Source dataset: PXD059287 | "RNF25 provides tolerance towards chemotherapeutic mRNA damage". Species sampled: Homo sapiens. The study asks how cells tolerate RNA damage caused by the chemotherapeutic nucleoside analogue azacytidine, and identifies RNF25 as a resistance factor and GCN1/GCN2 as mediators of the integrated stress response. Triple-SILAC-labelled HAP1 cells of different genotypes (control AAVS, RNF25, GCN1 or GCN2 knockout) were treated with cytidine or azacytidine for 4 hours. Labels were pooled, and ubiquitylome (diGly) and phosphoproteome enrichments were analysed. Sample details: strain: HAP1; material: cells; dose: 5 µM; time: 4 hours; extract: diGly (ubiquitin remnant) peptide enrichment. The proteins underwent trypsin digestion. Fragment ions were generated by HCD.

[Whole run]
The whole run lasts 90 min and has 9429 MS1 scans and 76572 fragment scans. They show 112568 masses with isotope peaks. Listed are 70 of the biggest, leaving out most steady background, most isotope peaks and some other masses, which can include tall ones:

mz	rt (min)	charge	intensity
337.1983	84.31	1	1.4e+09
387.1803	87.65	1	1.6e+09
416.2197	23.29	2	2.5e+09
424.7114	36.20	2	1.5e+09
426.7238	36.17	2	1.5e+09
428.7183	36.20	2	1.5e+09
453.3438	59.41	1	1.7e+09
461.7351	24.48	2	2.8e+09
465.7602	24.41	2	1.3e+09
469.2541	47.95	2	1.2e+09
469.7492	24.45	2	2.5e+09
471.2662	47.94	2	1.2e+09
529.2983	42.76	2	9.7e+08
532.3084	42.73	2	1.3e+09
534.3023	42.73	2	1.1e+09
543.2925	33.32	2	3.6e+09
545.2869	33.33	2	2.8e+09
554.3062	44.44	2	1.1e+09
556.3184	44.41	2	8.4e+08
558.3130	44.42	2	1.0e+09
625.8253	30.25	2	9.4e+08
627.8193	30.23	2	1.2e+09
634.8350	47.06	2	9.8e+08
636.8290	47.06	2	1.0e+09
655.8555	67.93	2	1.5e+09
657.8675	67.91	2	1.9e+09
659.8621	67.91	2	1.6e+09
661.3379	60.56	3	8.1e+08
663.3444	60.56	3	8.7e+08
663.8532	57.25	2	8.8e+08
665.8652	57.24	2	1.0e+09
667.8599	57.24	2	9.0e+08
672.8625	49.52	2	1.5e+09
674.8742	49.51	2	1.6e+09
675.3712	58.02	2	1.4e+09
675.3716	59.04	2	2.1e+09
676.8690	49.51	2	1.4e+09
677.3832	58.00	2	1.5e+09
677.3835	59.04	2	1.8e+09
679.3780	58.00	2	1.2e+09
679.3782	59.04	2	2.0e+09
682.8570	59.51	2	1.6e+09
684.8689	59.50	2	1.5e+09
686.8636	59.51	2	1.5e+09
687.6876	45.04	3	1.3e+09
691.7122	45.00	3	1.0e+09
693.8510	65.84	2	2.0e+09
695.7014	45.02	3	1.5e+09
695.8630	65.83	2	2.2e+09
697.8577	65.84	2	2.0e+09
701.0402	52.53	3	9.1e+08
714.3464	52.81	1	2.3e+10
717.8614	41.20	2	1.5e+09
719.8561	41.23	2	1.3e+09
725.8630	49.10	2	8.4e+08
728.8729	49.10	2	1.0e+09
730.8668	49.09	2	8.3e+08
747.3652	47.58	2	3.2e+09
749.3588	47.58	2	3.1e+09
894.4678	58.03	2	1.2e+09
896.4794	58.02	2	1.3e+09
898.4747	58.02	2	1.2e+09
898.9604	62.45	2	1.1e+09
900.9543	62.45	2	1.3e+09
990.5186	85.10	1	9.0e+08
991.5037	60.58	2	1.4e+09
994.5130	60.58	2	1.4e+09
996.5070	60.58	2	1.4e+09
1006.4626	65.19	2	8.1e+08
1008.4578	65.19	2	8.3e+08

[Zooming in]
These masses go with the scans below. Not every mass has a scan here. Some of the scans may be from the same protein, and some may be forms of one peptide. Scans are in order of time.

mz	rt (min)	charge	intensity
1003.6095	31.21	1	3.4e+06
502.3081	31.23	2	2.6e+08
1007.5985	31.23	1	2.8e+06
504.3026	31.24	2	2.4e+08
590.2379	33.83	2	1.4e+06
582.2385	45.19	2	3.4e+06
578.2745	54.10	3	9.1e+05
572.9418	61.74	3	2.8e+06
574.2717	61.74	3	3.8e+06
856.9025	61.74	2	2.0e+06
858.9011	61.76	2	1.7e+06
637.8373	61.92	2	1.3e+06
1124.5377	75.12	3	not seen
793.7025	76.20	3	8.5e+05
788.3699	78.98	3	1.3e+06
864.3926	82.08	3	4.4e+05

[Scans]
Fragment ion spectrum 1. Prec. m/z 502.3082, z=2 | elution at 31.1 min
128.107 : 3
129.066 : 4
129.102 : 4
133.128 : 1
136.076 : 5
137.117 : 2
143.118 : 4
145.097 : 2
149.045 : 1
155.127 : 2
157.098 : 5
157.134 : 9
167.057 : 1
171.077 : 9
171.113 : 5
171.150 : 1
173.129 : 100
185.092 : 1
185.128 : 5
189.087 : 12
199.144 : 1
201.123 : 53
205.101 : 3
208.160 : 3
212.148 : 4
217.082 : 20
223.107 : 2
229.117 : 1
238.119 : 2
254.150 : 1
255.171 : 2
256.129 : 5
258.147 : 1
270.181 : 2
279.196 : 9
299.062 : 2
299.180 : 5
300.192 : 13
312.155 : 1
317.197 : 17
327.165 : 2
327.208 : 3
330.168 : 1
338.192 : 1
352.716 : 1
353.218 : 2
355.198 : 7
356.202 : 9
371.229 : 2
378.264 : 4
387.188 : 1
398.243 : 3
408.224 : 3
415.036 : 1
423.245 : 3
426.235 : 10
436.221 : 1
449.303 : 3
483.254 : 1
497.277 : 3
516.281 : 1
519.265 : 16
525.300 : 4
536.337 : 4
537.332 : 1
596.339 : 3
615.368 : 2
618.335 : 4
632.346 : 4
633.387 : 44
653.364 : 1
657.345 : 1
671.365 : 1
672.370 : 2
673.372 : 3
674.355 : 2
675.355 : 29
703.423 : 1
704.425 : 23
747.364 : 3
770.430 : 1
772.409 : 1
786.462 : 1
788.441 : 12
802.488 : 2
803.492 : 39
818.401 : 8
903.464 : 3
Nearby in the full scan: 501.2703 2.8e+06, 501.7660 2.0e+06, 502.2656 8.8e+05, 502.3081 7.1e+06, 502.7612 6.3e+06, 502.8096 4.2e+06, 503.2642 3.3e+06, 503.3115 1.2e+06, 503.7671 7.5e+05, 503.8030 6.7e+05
Ranked matches:
  TVVAPSAVAGK[Label:2H(4)] (very high)
Fragment annotation: 208.160 -> y_2+; 279.196 -> y_3+; 378.264 -> y_4+; 449.303 -> y_5+; 536.337 -> y_6+; 633.387 -> y_7+; 317.197 -> y_7++; 704.425 -> y_8+; 352.716 -> y_8++; 803.492 -> y_9+; 201.123 -> b_2+; 300.192 -> b_3+; 371.229 -> b_4+; 133.128 -> y_1-H2O+; 786.462 -> y_9-NH3+; 353.218 -> b_4-H2O+; 173.129 -> a_2+; 129.066 -> int AG; 143.118 -> int VA-CO; 157.098 -> int PS-CO; 171.113 -> int VA; 171.150 -> int VV-CO; 185.092 -> int PS; 199.144 -> int VV; 238.119 -> int APS-H2O; 256.129 -> int APS; 258.147 -> int SAV; 270.181 -> int VVA; 327.165 -> int APSA; 355.198 -> int VAPS; 426.235 -> int PSAVA; 483.254 -> int PSAVAG

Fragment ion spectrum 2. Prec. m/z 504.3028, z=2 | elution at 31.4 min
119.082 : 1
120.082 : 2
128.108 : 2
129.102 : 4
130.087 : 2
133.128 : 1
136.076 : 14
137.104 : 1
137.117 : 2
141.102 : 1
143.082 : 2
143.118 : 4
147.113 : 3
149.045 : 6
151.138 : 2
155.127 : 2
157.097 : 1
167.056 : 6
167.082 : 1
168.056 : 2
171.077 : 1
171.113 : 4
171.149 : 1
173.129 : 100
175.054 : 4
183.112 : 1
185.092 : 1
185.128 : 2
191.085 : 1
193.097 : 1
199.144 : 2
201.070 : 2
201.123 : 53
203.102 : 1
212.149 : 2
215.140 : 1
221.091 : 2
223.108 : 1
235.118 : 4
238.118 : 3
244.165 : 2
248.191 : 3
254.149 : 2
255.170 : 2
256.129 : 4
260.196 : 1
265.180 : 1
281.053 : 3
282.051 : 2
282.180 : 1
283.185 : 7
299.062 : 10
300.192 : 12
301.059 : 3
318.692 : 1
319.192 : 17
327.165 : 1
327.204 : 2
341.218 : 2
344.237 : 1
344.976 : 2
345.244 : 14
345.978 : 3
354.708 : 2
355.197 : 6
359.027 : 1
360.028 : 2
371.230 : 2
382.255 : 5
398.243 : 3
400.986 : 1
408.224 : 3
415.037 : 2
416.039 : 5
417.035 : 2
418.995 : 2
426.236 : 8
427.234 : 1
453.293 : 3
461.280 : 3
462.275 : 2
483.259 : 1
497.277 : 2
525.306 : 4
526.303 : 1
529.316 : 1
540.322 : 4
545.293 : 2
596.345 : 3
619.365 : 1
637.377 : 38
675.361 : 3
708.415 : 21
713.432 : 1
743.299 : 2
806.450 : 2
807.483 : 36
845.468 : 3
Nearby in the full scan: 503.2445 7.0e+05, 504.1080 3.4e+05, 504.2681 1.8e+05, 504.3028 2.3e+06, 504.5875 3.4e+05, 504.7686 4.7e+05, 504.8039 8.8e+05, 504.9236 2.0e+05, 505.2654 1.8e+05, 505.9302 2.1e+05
Relative to scan 1, the neutral mass is about 3.99 Da heavier. Recurring here: that scan's b_2+, b_3+ and b_4+. Shifted by that mass: that scan's y_2+ to 212.149, y_3+ to 283.185, y_4+ to 382.255, y_5+ to 453.293, y_6+ to 540.322.
Ranked matches:
  TVVAPSAVAGK[Label:13C(6)15N(2)] (very high)
Fragment annotation: 155.127 -> y_1+; 212.149 -> y_2+; 283.185 -> y_3+; 382.255 -> y_4+; 453.293 -> y_5+; 540.322 -> y_6+; 637.377 -> y_7+; 319.192 -> y_7++; 708.415 -> y_8+; 354.708 -> y_8++; 807.483 -> y_9+; 201.123 -> b_2+; 300.192 -> b_3+; 371.230 -> b_4+; 137.117 -> y_1-H2O+; 619.365 -> y_7-H2O+; 183.112 -> b_2-H2O+; 282.180 -> b_3-H2O+; 173.129 -> a_2+; 143.118 -> int VA-CO; 157.097 -> int PS-CO; 167.082 -> int PS-H2O; 171.113 -> int VA; 171.149 -> int VV-CO; 185.092 -> int PS; 199.144 -> int VV; 238.118 -> int APS-H2O; 256.129 -> int APS; 327.165 -> int APSA; 355.197 -> int VAPS; 426.236 -> int PSAVA; 483.259 -> int PSAVAG

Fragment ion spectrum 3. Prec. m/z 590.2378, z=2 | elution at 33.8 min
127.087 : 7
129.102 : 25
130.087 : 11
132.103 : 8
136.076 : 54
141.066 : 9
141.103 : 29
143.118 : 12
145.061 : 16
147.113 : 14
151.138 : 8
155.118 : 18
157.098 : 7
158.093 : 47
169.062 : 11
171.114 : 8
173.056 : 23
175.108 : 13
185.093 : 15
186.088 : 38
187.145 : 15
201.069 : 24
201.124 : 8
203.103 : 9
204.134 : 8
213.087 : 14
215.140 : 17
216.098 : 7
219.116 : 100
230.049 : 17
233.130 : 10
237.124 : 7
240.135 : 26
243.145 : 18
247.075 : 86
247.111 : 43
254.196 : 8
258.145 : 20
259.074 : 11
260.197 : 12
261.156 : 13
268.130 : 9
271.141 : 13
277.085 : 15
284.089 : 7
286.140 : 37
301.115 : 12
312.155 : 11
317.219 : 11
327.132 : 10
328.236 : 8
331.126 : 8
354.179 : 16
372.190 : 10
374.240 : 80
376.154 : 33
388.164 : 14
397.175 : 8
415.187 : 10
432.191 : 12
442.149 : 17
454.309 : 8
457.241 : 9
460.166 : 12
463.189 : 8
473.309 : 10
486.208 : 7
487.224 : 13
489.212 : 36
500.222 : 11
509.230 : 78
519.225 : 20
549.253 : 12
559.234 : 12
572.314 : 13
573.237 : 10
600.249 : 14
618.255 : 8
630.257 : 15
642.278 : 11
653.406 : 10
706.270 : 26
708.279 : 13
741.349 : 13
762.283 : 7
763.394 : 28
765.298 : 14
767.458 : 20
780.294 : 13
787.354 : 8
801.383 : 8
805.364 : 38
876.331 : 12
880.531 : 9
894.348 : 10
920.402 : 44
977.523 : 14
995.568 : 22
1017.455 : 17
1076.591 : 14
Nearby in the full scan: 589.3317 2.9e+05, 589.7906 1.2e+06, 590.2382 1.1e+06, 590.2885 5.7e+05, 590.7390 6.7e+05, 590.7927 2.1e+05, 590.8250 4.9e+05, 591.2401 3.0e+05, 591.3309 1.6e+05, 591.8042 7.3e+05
Ranked matches:
  DGLEM[+15.9949]EK[+114.0429]C[+125.0477] (high)
Fragment annotation: 247.075 -> y_1+; 489.212 -> y_2+; 618.255 -> y_3+; 765.298 -> y_4+; 894.348 -> y_5+; 173.056 -> b_2+; 286.140 -> b_3+; 415.187 -> b_4+; 600.249 -> y_3-H2O+; 876.331 -> y_5-H2O+; 268.130 -> b_3-H2O+; 397.175 -> b_4-H2O+; 145.061 -> a_2+; 258.145 -> a_3+

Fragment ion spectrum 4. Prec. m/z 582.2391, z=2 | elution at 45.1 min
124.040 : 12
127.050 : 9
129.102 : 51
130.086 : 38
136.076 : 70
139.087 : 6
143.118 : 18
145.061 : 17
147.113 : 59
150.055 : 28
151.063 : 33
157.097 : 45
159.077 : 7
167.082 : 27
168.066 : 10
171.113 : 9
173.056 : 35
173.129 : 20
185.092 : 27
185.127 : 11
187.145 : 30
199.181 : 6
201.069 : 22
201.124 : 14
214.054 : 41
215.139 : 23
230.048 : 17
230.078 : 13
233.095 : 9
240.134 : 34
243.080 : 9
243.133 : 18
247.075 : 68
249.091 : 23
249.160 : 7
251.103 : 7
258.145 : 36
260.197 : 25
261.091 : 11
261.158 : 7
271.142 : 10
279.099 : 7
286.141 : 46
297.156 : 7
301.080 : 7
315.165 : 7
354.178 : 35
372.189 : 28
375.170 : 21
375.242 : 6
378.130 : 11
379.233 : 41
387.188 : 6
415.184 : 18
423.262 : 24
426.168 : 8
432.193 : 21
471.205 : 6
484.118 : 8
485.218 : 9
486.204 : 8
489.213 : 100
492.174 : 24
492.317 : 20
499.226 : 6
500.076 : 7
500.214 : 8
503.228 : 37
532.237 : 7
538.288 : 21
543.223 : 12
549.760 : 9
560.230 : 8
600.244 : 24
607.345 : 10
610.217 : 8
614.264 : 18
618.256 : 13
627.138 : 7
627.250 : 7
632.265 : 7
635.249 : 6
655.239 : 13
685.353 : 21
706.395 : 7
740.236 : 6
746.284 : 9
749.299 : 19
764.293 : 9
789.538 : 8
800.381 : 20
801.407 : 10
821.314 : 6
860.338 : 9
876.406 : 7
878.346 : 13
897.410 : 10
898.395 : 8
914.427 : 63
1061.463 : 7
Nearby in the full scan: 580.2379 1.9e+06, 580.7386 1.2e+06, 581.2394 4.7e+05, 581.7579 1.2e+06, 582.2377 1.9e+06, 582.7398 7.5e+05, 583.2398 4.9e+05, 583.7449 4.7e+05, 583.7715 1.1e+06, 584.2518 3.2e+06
Relative to scan 3, the neutral mass is about 16.00 Da lighter. Recurring here: scan 3's b_2+, b_3+, b_4+, y_1+, y_2+ and y_3+. Shifted by that mass: that scan's y_4+ to 749.299, y_5+ to 878.346.
Ranked matches:
  DGLEMEK[+114.0429]C[+125.0477] (high)
Fragment annotation: 247.075 -> y_1+; 489.213 -> y_2+; 618.256 -> y_3+; 749.299 -> y_4+; 878.346 -> y_5+; 173.056 -> b_2+; 286.141 -> b_3+; 415.184 -> b_4+; 471.205 -> y_2-H2O+; 600.244 -> y_3-H2O+; 860.338 -> y_5-H2O+; 145.061 -> a_2+; 258.145 -> a_3+; 387.188 -> a_4+; 485.218 -> int MEK[+114.0429]-H2O; 503.228 -> int MEK[+114.0429]
Likely also present: TM[Oxidation]NDFDYLK (2+), giving 147.113 -> y_1+; 249.091 -> b_2+; 260.197 -> y_2+; 423.262 -> y_3+; 538.288 -> y_4+; 685.353 -> y_5+; 800.381 -> y_6+; 914.427 -> y_7+; 1061.463 -> y_8+

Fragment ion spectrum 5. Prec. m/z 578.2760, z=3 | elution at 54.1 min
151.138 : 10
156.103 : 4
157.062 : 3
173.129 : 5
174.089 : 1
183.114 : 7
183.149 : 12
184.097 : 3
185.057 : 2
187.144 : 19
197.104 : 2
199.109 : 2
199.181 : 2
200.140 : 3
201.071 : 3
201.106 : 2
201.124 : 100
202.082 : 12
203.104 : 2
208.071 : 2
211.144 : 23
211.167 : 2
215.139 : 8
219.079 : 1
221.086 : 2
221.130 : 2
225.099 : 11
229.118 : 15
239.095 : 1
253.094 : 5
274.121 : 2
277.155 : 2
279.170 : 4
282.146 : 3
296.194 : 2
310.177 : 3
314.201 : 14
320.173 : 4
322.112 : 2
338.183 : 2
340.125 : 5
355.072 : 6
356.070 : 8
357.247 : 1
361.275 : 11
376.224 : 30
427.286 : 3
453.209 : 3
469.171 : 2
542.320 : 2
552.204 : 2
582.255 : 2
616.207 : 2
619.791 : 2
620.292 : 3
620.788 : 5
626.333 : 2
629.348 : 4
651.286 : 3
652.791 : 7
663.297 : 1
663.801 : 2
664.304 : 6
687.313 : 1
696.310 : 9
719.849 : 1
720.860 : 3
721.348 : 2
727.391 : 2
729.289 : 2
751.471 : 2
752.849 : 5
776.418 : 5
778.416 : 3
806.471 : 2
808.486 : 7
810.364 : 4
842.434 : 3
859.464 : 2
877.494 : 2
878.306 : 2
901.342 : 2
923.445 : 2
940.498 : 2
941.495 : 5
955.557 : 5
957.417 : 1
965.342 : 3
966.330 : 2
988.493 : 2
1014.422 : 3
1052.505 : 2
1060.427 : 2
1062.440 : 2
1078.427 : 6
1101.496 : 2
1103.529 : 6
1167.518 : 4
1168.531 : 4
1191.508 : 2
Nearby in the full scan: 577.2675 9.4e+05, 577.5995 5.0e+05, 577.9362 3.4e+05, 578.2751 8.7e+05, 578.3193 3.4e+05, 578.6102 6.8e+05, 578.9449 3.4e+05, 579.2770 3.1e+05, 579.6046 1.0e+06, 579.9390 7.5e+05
Ranked matches:
  DLISHDEM[Oxidation]FSDIYK[Label:2H(4)] (very high)
Fragment annotation: 151.138 -> y_1+; 314.201 -> y_2+; 427.286 -> y_3+; 542.320 -> y_4+; 629.348 -> y_5+; 776.418 -> y_6+; 923.445 -> y_7+; 1052.505 -> y_8+; 1167.518 -> y_9+; 652.791 -> y_10++; 696.310 -> y_11++; 752.849 -> y_12++; 229.118 -> b_2+; 810.364 -> b_7+; 957.417 -> b_8+; 1191.508 -> b_10+; 988.493 -> y_8-CH4SO+; 1103.529 -> y_9-CH4SO+; 687.313 -> y_11-H2O++; 201.124 -> a_2+; 320.173 -> int ISH-H2O; 338.183 -> int ISH; 340.125 -> int SHD; 453.209 -> int ISHD; 469.171 -> int SHDE; 1168.531 -> y_9+ iso1

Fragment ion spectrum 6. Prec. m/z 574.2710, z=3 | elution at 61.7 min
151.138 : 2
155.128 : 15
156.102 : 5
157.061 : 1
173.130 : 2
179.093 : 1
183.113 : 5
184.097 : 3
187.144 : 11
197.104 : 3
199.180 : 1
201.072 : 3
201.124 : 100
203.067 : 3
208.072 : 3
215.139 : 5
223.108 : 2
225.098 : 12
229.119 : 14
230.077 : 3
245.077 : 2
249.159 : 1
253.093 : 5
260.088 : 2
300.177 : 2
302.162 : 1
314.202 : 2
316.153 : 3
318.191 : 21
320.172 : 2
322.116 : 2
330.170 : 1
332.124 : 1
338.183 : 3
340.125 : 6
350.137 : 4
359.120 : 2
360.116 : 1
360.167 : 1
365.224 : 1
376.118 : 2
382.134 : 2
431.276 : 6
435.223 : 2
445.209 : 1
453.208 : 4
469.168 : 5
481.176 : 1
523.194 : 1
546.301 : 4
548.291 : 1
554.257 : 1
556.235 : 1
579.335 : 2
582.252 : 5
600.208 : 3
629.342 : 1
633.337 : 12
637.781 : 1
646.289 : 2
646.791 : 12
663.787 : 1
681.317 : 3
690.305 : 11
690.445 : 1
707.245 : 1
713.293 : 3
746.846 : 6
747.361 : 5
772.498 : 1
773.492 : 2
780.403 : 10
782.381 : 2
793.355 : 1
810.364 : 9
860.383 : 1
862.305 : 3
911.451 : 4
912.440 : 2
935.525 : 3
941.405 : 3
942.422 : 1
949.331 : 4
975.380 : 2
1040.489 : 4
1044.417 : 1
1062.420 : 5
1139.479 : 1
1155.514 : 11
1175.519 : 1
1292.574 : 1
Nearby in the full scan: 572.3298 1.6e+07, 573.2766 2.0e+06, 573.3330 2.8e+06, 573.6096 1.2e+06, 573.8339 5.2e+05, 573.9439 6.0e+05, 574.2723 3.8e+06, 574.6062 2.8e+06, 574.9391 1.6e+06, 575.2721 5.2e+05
Compared with scan 5, the neutral mass is about 12.01 Da lighter. The peaks in common include scan 5's b_2+ and b_7+. Moved by the same mass, divided by the ion's charge: that scan's y_7+ to 911.451, y_8+ to 1040.489, y_9+ to 1155.514, y_10++ to 646.791, y_11++ to 690.305.
Ranked matches:
  DLISHDEMFSDIYK[Label:13C(6)15N(2)] (very high)
Fragment annotation: 155.128 -> y_1+; 318.191 -> y_2+; 431.276 -> y_3+; 546.301 -> y_4+; 633.337 -> y_5+; 780.403 -> y_6+; 911.451 -> y_7+; 1040.489 -> y_8+; 1155.514 -> y_9+; 1292.574 -> y_10+; 646.791 -> y_10++; 690.305 -> y_11++; 746.846 -> y_12++; 229.119 -> b_2+; 681.317 -> b_6+; 810.364 -> b_7+; 941.405 -> b_8+; 1175.519 -> b_10+; 637.781 -> y_10-H2O++; 201.124 -> a_2+; 197.104 -> int SH-CO; 203.067 -> int SD; 225.098 -> int SH; 245.077 -> int DE; 253.093 -> int HD; 316.153 -> int SDI; 320.172 -> int ISH-H2O; 322.116 -> int SHD-H2O; 332.124 -> int FSD-H2O; 338.183 -> int ISH; 340.125 -> int SHD; 350.137 -> int FSD; 376.118 -> int DEM; 382.134 -> int HDE; 453.208 -> int ISHD; 469.168 -> int SHDE; 481.176 -> int MFSD

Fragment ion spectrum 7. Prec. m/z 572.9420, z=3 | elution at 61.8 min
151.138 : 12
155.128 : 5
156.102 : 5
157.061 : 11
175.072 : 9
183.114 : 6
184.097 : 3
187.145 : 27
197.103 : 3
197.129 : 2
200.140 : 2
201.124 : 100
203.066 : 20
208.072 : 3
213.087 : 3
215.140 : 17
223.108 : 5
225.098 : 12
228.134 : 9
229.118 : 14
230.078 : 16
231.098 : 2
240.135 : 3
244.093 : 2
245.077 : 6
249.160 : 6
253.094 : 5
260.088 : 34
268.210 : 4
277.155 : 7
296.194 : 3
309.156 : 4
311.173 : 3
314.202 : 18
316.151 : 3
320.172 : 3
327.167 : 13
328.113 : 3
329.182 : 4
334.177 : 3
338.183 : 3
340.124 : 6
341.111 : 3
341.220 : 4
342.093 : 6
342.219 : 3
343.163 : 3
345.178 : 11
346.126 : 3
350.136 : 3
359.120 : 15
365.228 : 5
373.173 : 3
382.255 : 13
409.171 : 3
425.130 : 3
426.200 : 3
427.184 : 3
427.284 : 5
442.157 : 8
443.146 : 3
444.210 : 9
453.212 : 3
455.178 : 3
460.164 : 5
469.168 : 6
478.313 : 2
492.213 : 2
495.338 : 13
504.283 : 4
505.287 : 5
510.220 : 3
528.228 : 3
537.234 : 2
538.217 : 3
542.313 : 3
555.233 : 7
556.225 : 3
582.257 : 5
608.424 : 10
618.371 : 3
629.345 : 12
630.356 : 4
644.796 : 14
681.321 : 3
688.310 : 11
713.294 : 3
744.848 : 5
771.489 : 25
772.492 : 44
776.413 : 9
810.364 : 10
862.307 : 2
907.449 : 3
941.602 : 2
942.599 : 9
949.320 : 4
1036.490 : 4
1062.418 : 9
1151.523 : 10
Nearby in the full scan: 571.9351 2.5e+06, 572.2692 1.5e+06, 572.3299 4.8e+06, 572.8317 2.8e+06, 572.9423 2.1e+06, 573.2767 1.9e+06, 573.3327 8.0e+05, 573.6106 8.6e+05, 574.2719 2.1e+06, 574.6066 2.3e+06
Compared with scan 5, the neutral mass is about 16.00 Da lighter. The peaks in common include that scan's b_2+, b_7+, y_1+, y_2+, y_3+, y_4+, y_5+ and y_6+. Shifted by that mass, divided by the ion's charge: that scan's y_7+ to 907.449, y_8+ to 1036.490, y_9+ to 1151.523, y_10++ to 644.796, y_11++ to 688.310.
Ranked matches:
  DLISHDEMFSDIYK[Label:2H(4)] (very high)
Fragment annotation: 151.138 -> y_1+; 314.202 -> y_2+; 427.284 -> y_3+; 542.313 -> y_4+; 629.345 -> y_5+; 776.413 -> y_6+; 907.449 -> y_7+; 1036.490 -> y_8+; 1151.523 -> y_9+; 644.796 -> y_10++; 688.310 -> y_11++; 744.848 -> y_12++; 229.118 -> b_2+; 681.321 -> b_6+; 810.364 -> b_7+; 201.124 -> a_2+; 316.151 -> int SDI; 320.172 -> int ISH-H2O; 338.183 -> int ISH; 340.124 -> int SHD; 350.136 -> int FSD; 453.212 -> int ISHD; 469.168 -> int SHDE

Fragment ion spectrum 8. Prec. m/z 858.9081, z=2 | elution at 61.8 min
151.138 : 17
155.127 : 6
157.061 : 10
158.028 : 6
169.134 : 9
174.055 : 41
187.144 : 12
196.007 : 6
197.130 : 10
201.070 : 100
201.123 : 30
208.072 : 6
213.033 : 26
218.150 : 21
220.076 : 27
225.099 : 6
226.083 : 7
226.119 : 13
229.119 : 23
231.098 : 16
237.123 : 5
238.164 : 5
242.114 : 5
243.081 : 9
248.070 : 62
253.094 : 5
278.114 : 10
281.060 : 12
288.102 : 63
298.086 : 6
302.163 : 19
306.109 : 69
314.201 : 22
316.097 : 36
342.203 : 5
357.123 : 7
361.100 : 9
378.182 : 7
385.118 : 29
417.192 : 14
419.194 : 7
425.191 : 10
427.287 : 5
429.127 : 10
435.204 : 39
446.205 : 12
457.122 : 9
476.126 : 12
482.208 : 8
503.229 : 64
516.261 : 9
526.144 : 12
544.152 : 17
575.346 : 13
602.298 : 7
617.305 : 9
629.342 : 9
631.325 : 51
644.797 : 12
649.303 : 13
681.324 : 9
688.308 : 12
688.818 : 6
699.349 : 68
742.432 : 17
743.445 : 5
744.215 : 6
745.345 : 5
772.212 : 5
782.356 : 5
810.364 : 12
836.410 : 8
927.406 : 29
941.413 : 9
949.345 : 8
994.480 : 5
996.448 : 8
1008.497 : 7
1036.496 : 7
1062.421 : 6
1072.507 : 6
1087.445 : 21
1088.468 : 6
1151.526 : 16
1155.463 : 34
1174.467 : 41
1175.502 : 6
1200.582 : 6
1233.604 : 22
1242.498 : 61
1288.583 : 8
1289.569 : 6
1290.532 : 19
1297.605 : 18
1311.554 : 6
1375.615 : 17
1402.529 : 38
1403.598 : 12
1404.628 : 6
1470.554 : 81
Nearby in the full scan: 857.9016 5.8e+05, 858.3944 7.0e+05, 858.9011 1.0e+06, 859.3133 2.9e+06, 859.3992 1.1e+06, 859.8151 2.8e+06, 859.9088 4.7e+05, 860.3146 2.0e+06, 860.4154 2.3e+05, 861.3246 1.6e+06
Same neutral mass as scan 7, at another charge and at about the same time. Recurring here: scan 7's y_1+, y_2+, y_3+, y_5+, y_8+, y_9+, y_10++ and y_11++.
Ranked matches:
  DLISHDEMFSDIYK[Label:2H(4)] (high)
Fragment annotation: 151.138 -> y_1+; 314.201 -> y_2+; 427.287 -> y_3+; 629.342 -> y_5+; 1036.496 -> y_8+; 1151.526 -> y_9+; 1288.583 -> y_10+; 644.797 -> y_10++; 1375.615 -> y_11+; 688.308 -> y_11++; 229.119 -> b_2+; 342.203 -> b_3+; 681.324 -> b_6+; 810.364 -> b_7+; 941.413 -> b_8+; 1088.468 -> b_9+; 1175.502 -> b_10+; 1290.532 -> b_11+; 1403.598 -> b_12+; 201.123 -> a_2+

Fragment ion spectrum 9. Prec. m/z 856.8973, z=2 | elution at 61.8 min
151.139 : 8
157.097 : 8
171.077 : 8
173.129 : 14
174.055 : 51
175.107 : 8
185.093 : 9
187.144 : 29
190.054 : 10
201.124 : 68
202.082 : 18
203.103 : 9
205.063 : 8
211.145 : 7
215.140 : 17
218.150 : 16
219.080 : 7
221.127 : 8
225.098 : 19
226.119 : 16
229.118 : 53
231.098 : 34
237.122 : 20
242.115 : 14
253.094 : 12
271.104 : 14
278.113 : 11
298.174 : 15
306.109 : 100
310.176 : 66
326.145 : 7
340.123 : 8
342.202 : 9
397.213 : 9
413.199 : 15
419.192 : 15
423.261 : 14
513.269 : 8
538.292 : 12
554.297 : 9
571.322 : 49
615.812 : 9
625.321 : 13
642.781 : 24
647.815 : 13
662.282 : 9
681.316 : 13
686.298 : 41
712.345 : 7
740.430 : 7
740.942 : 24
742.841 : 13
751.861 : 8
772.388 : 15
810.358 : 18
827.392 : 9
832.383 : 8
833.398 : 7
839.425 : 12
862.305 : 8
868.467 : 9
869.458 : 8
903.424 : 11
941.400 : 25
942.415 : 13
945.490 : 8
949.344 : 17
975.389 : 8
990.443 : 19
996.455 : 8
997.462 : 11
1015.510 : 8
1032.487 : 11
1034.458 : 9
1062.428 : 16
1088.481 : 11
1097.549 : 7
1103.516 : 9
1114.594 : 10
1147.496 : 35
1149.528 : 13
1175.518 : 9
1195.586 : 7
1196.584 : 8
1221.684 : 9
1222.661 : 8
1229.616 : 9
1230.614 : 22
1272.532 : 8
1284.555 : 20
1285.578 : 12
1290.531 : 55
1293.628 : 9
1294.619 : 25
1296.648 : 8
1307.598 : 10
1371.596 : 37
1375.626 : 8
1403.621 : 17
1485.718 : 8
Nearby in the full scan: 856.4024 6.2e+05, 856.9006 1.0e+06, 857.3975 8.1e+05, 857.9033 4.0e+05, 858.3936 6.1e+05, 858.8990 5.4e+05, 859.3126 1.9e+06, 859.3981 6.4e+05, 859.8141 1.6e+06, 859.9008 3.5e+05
Compared with scan 8, this peptide measures about 4.02 Da lighter. Shared peaks include scan 8's b_3+, b_6+, b_7+, b_8+, b_9+, b_10+, b_11+ and b_12+. Shifted by that mass: that scan's y_2+ to 310.176, y_3+ to 423.261, y_5+ to 625.321, y_8+ to 1032.487, y_9+ to 1147.496.
Ranked matches:
  DLISHDEMFSDIYK (very high)
Fragment annotation: 310.176 -> y_2+; 423.261 -> y_3+; 538.292 -> y_4+; 625.321 -> y_5+; 772.388 -> y_6+; 903.424 -> y_7+; 1032.487 -> y_8+; 1147.496 -> y_9+; 1284.555 -> y_10+; 642.781 -> y_10++; 1371.596 -> y_11+; 686.298 -> y_11++; 742.841 -> y_12++; 229.118 -> b_2+; 342.202 -> b_3+; 681.316 -> b_6+; 810.358 -> b_7+; 941.400 -> b_8+; 1088.481 -> b_9+; 1175.518 -> b_10+; 1290.531 -> b_11+; 1403.621 -> b_12+; 1272.532 -> b_11-H2O+; 201.124 -> a_2+; 1375.626 -> a_12+; 340.123 -> int SHD

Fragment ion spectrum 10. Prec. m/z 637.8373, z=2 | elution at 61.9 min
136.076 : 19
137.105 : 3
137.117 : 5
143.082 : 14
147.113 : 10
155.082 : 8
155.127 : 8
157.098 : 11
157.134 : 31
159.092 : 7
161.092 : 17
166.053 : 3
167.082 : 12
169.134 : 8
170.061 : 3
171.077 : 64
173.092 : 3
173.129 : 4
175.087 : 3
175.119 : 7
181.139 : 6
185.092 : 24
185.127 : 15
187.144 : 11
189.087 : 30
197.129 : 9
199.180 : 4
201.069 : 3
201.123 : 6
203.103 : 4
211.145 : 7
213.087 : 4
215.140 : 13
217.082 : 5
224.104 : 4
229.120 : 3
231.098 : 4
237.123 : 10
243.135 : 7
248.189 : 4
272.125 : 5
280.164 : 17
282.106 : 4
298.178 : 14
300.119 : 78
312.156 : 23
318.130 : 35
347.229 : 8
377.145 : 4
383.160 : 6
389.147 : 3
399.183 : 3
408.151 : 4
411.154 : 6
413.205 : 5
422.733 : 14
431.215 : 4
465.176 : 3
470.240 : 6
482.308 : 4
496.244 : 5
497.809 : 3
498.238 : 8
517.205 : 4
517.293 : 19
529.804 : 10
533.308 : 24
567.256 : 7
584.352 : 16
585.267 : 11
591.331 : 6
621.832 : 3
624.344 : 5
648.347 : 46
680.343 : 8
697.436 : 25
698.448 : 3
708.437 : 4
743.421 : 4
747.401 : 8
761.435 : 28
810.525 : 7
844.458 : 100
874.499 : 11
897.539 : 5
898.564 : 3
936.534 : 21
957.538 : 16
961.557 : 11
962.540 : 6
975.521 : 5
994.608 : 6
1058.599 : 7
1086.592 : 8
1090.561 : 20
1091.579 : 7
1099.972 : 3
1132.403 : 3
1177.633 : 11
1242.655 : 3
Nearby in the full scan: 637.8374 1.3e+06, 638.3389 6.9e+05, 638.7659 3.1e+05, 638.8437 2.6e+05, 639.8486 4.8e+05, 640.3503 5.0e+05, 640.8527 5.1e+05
Ranked matches:
  STELPVDWSIK (very high)
Fragment annotation: 147.113 -> y_1+; 347.229 -> y_3+; 533.308 -> y_4+; 747.401 -> y_6+; 844.458 -> y_7+; 422.733 -> y_7++; 957.538 -> y_8+; 1086.592 -> y_9+; 189.087 -> b_2+; 318.130 -> b_3+; 431.215 -> b_4+; 171.077 -> b_2-H2O+; 300.119 -> b_3-H2O+; 413.205 -> b_4-H2O+; 161.092 -> a_2+; 169.134 -> int PV-CO; 173.129 -> int SI-CO; 197.129 -> int PV; 201.123 -> int SI; 203.103 -> int TE-CO; 211.145 -> int LP; 213.087 -> int TE-H2O; 215.140 -> int EL-CO; 231.098 -> int TE; 243.135 -> int EL; 312.156 -> int PVD; 389.147 -> int DWS; 498.238 -> int PVDW; 585.267 -> int PVDWS; 159.092 -> W immonium

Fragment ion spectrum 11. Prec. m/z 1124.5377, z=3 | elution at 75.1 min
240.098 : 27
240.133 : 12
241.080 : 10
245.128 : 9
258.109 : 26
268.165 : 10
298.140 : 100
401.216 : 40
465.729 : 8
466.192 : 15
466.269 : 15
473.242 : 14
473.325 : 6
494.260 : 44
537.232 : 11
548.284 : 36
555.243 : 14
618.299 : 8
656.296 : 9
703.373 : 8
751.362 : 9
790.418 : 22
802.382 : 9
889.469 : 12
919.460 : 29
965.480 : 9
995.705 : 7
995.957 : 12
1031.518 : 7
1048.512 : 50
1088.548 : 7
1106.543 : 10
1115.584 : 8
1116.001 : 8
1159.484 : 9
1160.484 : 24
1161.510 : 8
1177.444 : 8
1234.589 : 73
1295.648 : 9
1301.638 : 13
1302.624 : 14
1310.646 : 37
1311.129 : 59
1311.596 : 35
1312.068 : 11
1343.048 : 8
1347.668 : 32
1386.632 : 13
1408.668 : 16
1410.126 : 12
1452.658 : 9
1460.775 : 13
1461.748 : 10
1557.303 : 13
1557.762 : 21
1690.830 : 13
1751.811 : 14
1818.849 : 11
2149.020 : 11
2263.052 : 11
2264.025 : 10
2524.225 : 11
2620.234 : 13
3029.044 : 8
Ranked matches:
  EQPEAPVPFLDSNQENDLLWEEK[GG]FPER via the M+1 peak (high)
  EQPEAPVPFLDSNQEN[Deamidated]DLLWEEK[GG]FPER (very low)
Fragment annotation (first sequence): 401.216 -> y_3+; 548.284 -> y_4+; 790.418 -> y_5+; 919.460 -> y_6+; 1048.512 -> y_7+; 1234.589 -> y_8+; 1347.668 -> y_9+; 1460.775 -> y_10+; 1818.849 -> y_13+; 2263.052 -> y_17+; 2620.234 -> y_20+; 1408.668 -> y_22++; 258.109 -> b_2+; 555.243 -> b_5+; 751.362 -> b_7+; 1310.646 -> b_12+; 1557.762 -> y_11-H2O+; 1301.638 -> y_20-H2O++; 240.098 -> b_2-H2O+; 241.080 -> b_2-NH3+; 466.192 -> b_4-H2O+; 537.232 -> b_5-H2O+; 245.128 -> int PF; 268.165 -> int APV; 298.140 -> int PEA; 473.242 -> int PFLD; 494.260 -> int PEAPV

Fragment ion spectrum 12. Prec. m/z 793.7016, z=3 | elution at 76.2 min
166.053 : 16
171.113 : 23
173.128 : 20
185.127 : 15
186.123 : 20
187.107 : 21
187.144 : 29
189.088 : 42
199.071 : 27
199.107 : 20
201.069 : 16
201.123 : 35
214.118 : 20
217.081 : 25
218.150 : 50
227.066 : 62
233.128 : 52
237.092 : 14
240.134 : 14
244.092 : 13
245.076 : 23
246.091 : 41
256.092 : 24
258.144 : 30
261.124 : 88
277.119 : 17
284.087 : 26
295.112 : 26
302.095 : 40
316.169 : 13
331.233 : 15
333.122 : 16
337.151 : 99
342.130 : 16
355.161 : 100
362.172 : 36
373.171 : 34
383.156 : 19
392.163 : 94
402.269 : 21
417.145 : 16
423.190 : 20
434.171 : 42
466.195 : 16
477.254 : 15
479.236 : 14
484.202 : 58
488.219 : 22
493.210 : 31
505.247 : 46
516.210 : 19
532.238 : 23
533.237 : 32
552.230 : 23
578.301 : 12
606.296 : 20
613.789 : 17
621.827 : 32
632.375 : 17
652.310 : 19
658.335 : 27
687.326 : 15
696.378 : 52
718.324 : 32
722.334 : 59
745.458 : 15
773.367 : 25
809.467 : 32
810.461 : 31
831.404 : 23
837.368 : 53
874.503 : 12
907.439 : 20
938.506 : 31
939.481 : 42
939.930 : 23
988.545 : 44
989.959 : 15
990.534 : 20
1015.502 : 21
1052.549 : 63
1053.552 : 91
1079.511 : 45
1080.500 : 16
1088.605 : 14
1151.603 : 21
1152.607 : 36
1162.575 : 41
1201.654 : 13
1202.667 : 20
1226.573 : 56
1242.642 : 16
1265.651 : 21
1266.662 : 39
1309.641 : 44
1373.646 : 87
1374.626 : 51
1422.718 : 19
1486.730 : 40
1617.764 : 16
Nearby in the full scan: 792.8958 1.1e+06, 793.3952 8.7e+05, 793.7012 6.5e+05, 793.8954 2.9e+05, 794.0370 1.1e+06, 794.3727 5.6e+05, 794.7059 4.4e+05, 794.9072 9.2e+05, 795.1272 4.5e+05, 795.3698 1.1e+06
Ranked matches:
  EDGVTPYMIFFK[GG]DGLEM[Oxidation]EK (very high)
Fragment annotation: 423.190 -> y_3+; 552.230 -> y_4+; 722.334 -> y_6+; 837.368 -> y_7+; 1079.511 -> y_8+; 1226.573 -> y_9+; 613.789 -> y_9++; 1373.646 -> y_10+; 687.326 -> y_10++; 1486.730 -> y_11+; 1617.764 -> y_12+; 989.959 -> y_15++; 245.076 -> b_2+; 302.095 -> b_3+; 258.144 -> y_2-H2O+; 658.335 -> y_6-CH4SO+; 773.367 -> y_7-CH4SO+; 1015.502 -> y_8-CH4SO+; 1162.575 -> y_9-CH4SO+; 1309.641 -> y_10-CH4SO+; 1422.718 -> y_11-CH4SO+; 227.066 -> b_2-H2O+; 284.087 -> b_3-H2O+; 383.156 -> b_4-H2O+; 484.202 -> b_5-H2O+; 217.081 -> a_2+; 362.172 -> int TPY; 373.171 -> int DGVT; 392.163 -> int PYM; 493.210 -> int TPYM; 505.247 -> int PYMI; 652.310 -> int FFK[GG]D

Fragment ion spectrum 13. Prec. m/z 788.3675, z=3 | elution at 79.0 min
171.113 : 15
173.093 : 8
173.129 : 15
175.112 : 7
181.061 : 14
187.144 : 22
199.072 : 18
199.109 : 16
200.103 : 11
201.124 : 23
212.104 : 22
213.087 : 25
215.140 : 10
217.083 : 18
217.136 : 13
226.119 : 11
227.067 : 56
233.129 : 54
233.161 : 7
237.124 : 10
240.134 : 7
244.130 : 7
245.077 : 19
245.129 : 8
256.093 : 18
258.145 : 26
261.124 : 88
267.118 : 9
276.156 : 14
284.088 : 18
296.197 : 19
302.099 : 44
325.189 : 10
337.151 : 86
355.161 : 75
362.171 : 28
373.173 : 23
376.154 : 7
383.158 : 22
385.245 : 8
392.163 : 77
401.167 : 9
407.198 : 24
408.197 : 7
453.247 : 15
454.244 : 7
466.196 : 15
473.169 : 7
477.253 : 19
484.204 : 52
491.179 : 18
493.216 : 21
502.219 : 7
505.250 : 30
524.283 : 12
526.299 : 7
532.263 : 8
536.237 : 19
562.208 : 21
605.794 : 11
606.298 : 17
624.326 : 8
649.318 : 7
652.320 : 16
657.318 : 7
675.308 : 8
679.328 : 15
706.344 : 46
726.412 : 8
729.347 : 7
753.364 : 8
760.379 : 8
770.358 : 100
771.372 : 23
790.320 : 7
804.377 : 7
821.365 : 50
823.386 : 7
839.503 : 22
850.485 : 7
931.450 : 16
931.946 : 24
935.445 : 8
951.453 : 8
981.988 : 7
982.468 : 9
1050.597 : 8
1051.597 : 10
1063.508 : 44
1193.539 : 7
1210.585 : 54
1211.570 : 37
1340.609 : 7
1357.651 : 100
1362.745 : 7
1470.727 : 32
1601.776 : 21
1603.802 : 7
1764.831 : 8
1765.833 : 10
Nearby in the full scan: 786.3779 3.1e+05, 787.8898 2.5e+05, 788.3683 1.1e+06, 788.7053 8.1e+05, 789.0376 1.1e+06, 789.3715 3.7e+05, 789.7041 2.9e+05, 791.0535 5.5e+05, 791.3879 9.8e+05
Relative to scan 12, this peptide measures about 16.00 Da lighter. Shared peaks include scan 12's b_2+ and b_3+. Moved by the same mass: scan 12's y_3+ to 407.198, y_4+ to 536.237, y_6+ to 706.344, y_7+ to 821.365, y_8+ to 1063.508.
Ranked matches:
  EDGVTPYMIFFK[GG]DGLEMEK (very high)
Fragment annotation: 276.156 -> y_2+; 407.198 -> y_3+; 536.237 -> y_4+; 649.318 -> y_5+; 706.344 -> y_6+; 821.365 -> y_7+; 1063.508 -> y_8+; 532.263 -> y_8++; 1210.585 -> y_9+; 605.794 -> y_9++; 1357.651 -> y_10+; 679.328 -> y_10++; 1470.727 -> y_11+; 1601.776 -> y_12+; 1764.831 -> y_13+; 931.450 -> y_14++; 981.988 -> y_15++; 245.077 -> b_2+; 302.099 -> b_3+; 401.167 -> b_4+; 502.219 -> b_5+; 258.145 -> y_2-H2O+; 1193.539 -> y_9-NH3+; 1340.609 -> y_10-NH3+; 227.067 -> b_2-H2O+; 284.088 -> b_3-H2O+; 383.158 -> b_4-H2O+; 484.204 -> b_5-H2O+; 217.083 -> a_2+; 373.173 -> a_4+; 362.171 -> int TPY; 392.163 -> int PYM; 408.197 -> int YMI; 493.216 -> int TPYM; 505.250 -> int PYMI; 652.320 -> int PYMIF; 931.946 -> y_14++ iso1; 1765.833 -> y_13+ iso1

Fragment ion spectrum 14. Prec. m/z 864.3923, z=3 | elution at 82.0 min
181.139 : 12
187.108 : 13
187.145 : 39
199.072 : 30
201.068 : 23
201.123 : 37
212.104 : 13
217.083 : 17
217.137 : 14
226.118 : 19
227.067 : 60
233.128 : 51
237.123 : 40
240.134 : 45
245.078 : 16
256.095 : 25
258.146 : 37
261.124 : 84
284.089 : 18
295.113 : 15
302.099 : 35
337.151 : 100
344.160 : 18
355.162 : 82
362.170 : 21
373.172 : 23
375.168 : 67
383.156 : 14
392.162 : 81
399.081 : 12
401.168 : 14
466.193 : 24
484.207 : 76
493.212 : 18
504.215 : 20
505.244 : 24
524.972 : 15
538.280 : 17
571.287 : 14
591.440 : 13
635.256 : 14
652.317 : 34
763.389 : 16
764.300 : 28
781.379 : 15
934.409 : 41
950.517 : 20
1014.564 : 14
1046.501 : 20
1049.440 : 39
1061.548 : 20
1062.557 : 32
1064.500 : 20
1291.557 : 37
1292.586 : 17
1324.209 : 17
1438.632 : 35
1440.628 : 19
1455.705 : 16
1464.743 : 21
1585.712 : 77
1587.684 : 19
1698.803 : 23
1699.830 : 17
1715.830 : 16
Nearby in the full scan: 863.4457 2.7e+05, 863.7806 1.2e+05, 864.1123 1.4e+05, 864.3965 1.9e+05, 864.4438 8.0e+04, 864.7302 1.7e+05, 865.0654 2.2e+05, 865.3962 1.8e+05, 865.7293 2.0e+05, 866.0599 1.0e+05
Relative to scan 13, the neutral mass is about 228.07 Da heavier. Shared peaks include that scan's b_2+, b_3+ and b_4+. Shifted by that mass: scan 13's y_4+ to 764.300 (y_5+ here), y_6+ to 934.409 (y_7+ here), y_7+ to 1049.440 (y_8+ here), y_8+ to 1291.557 (y_9+ here), y_9+ to 1438.632 (y_10+ here).
Ranked matches:
  EDGVTPYMIFFK[+114.0429]DGLEMEKC[+125.0477] (high)
Fragment annotation: 375.168 -> y_2+; 504.215 -> y_3+; 635.256 -> y_4+; 764.300 -> y_5+; 934.409 -> y_7+; 1049.440 -> y_8+; 1291.557 -> y_9+; 1438.632 -> y_10+; 1585.712 -> y_11+; 1698.803 -> y_12+; 245.078 -> b_2+; 302.099 -> b_3+; 401.168 -> b_4+; 227.067 -> b_2-H2O+; 284.089 -> b_3-H2O+; 383.156 -> b_4-H2O+; 484.207 -> b_5-H2O+; 217.083 -> a_2+; 373.172 -> a_4+; 240.134 -> int GVT-H2O; 258.146 -> int GVT; 493.212 -> int TPYM; 505.244 -> int FK[+114.0429]D; 652.317 -> int FFK[+114.0429]D

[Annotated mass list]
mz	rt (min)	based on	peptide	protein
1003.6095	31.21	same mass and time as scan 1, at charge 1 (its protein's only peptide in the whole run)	TVVAPSAVAGK[Label:2H(4)]	NDUFB11 (rests on one peptide)
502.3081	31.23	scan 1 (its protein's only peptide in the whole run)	TVVAPSAVAGK[Label:2H(4)]	NDUFB11 (rests on one peptide)
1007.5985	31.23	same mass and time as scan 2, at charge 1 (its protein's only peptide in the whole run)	TVVAPSAVAGK[Label:13C(6)15N(2)]	NDUFB11 (rests on one peptide)
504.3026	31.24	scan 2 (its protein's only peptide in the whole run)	TVVAPSAVAGK[Label:13C(6)15N(2)]	NDUFB11 (rests on one peptide)
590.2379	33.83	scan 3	DGLEM[+15.9949]EK[+114.0429]C[+125.0477]	TPT1
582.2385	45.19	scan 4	DGLEMEK[+114.0429]C[+125.0477]	TPT1
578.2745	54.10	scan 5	DLISHDEM[Oxidation]FSDIYK[Label:2H(4)]	TPT1
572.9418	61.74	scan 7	DLISHDEMFSDIYK[Label:2H(4)]	TPT1
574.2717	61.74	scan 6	DLISHDEMFSDIYK[Label:13C(6)15N(2)]	TPT1
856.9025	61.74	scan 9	DLISHDEMFSDIYK	TPT1
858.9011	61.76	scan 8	DLISHDEMFSDIYK[Label:2H(4)]	TPT1
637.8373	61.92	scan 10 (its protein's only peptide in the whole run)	STELPVDWSIK	DONSON (rests on one peptide)
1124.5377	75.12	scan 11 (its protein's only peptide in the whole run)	EQPEAPVPFLDSNQENDLLWEEK[GG]FPER via the M+1 peak	DONSON (rests on one peptide)
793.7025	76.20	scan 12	EDGVTPYMIFFK[GG]DGLEM[Oxidation]EK	TPT1
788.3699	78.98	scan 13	EDGVTPYMIFFK[GG]DGLEMEK	TPT1
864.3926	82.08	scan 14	EDGVTPYMIFFK[+114.0429]DGLEMEKC[+125.0477]	TPT1

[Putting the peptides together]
- Scans 3, 4, 5, 6, 7, 8, 9, 12, 13 and 14: 4 peptides of Translationally-controlled tumor protein (TPT1, P13693). These scans cover residues 6-19 and 153-172 of its 172 residues.
- Scans 10 and 11: 2 peptides of Protein downstream neighbor of Son (DONSON, Q9NYP3). These scans cover residues 100-126 and 150-160 of its 566 residues.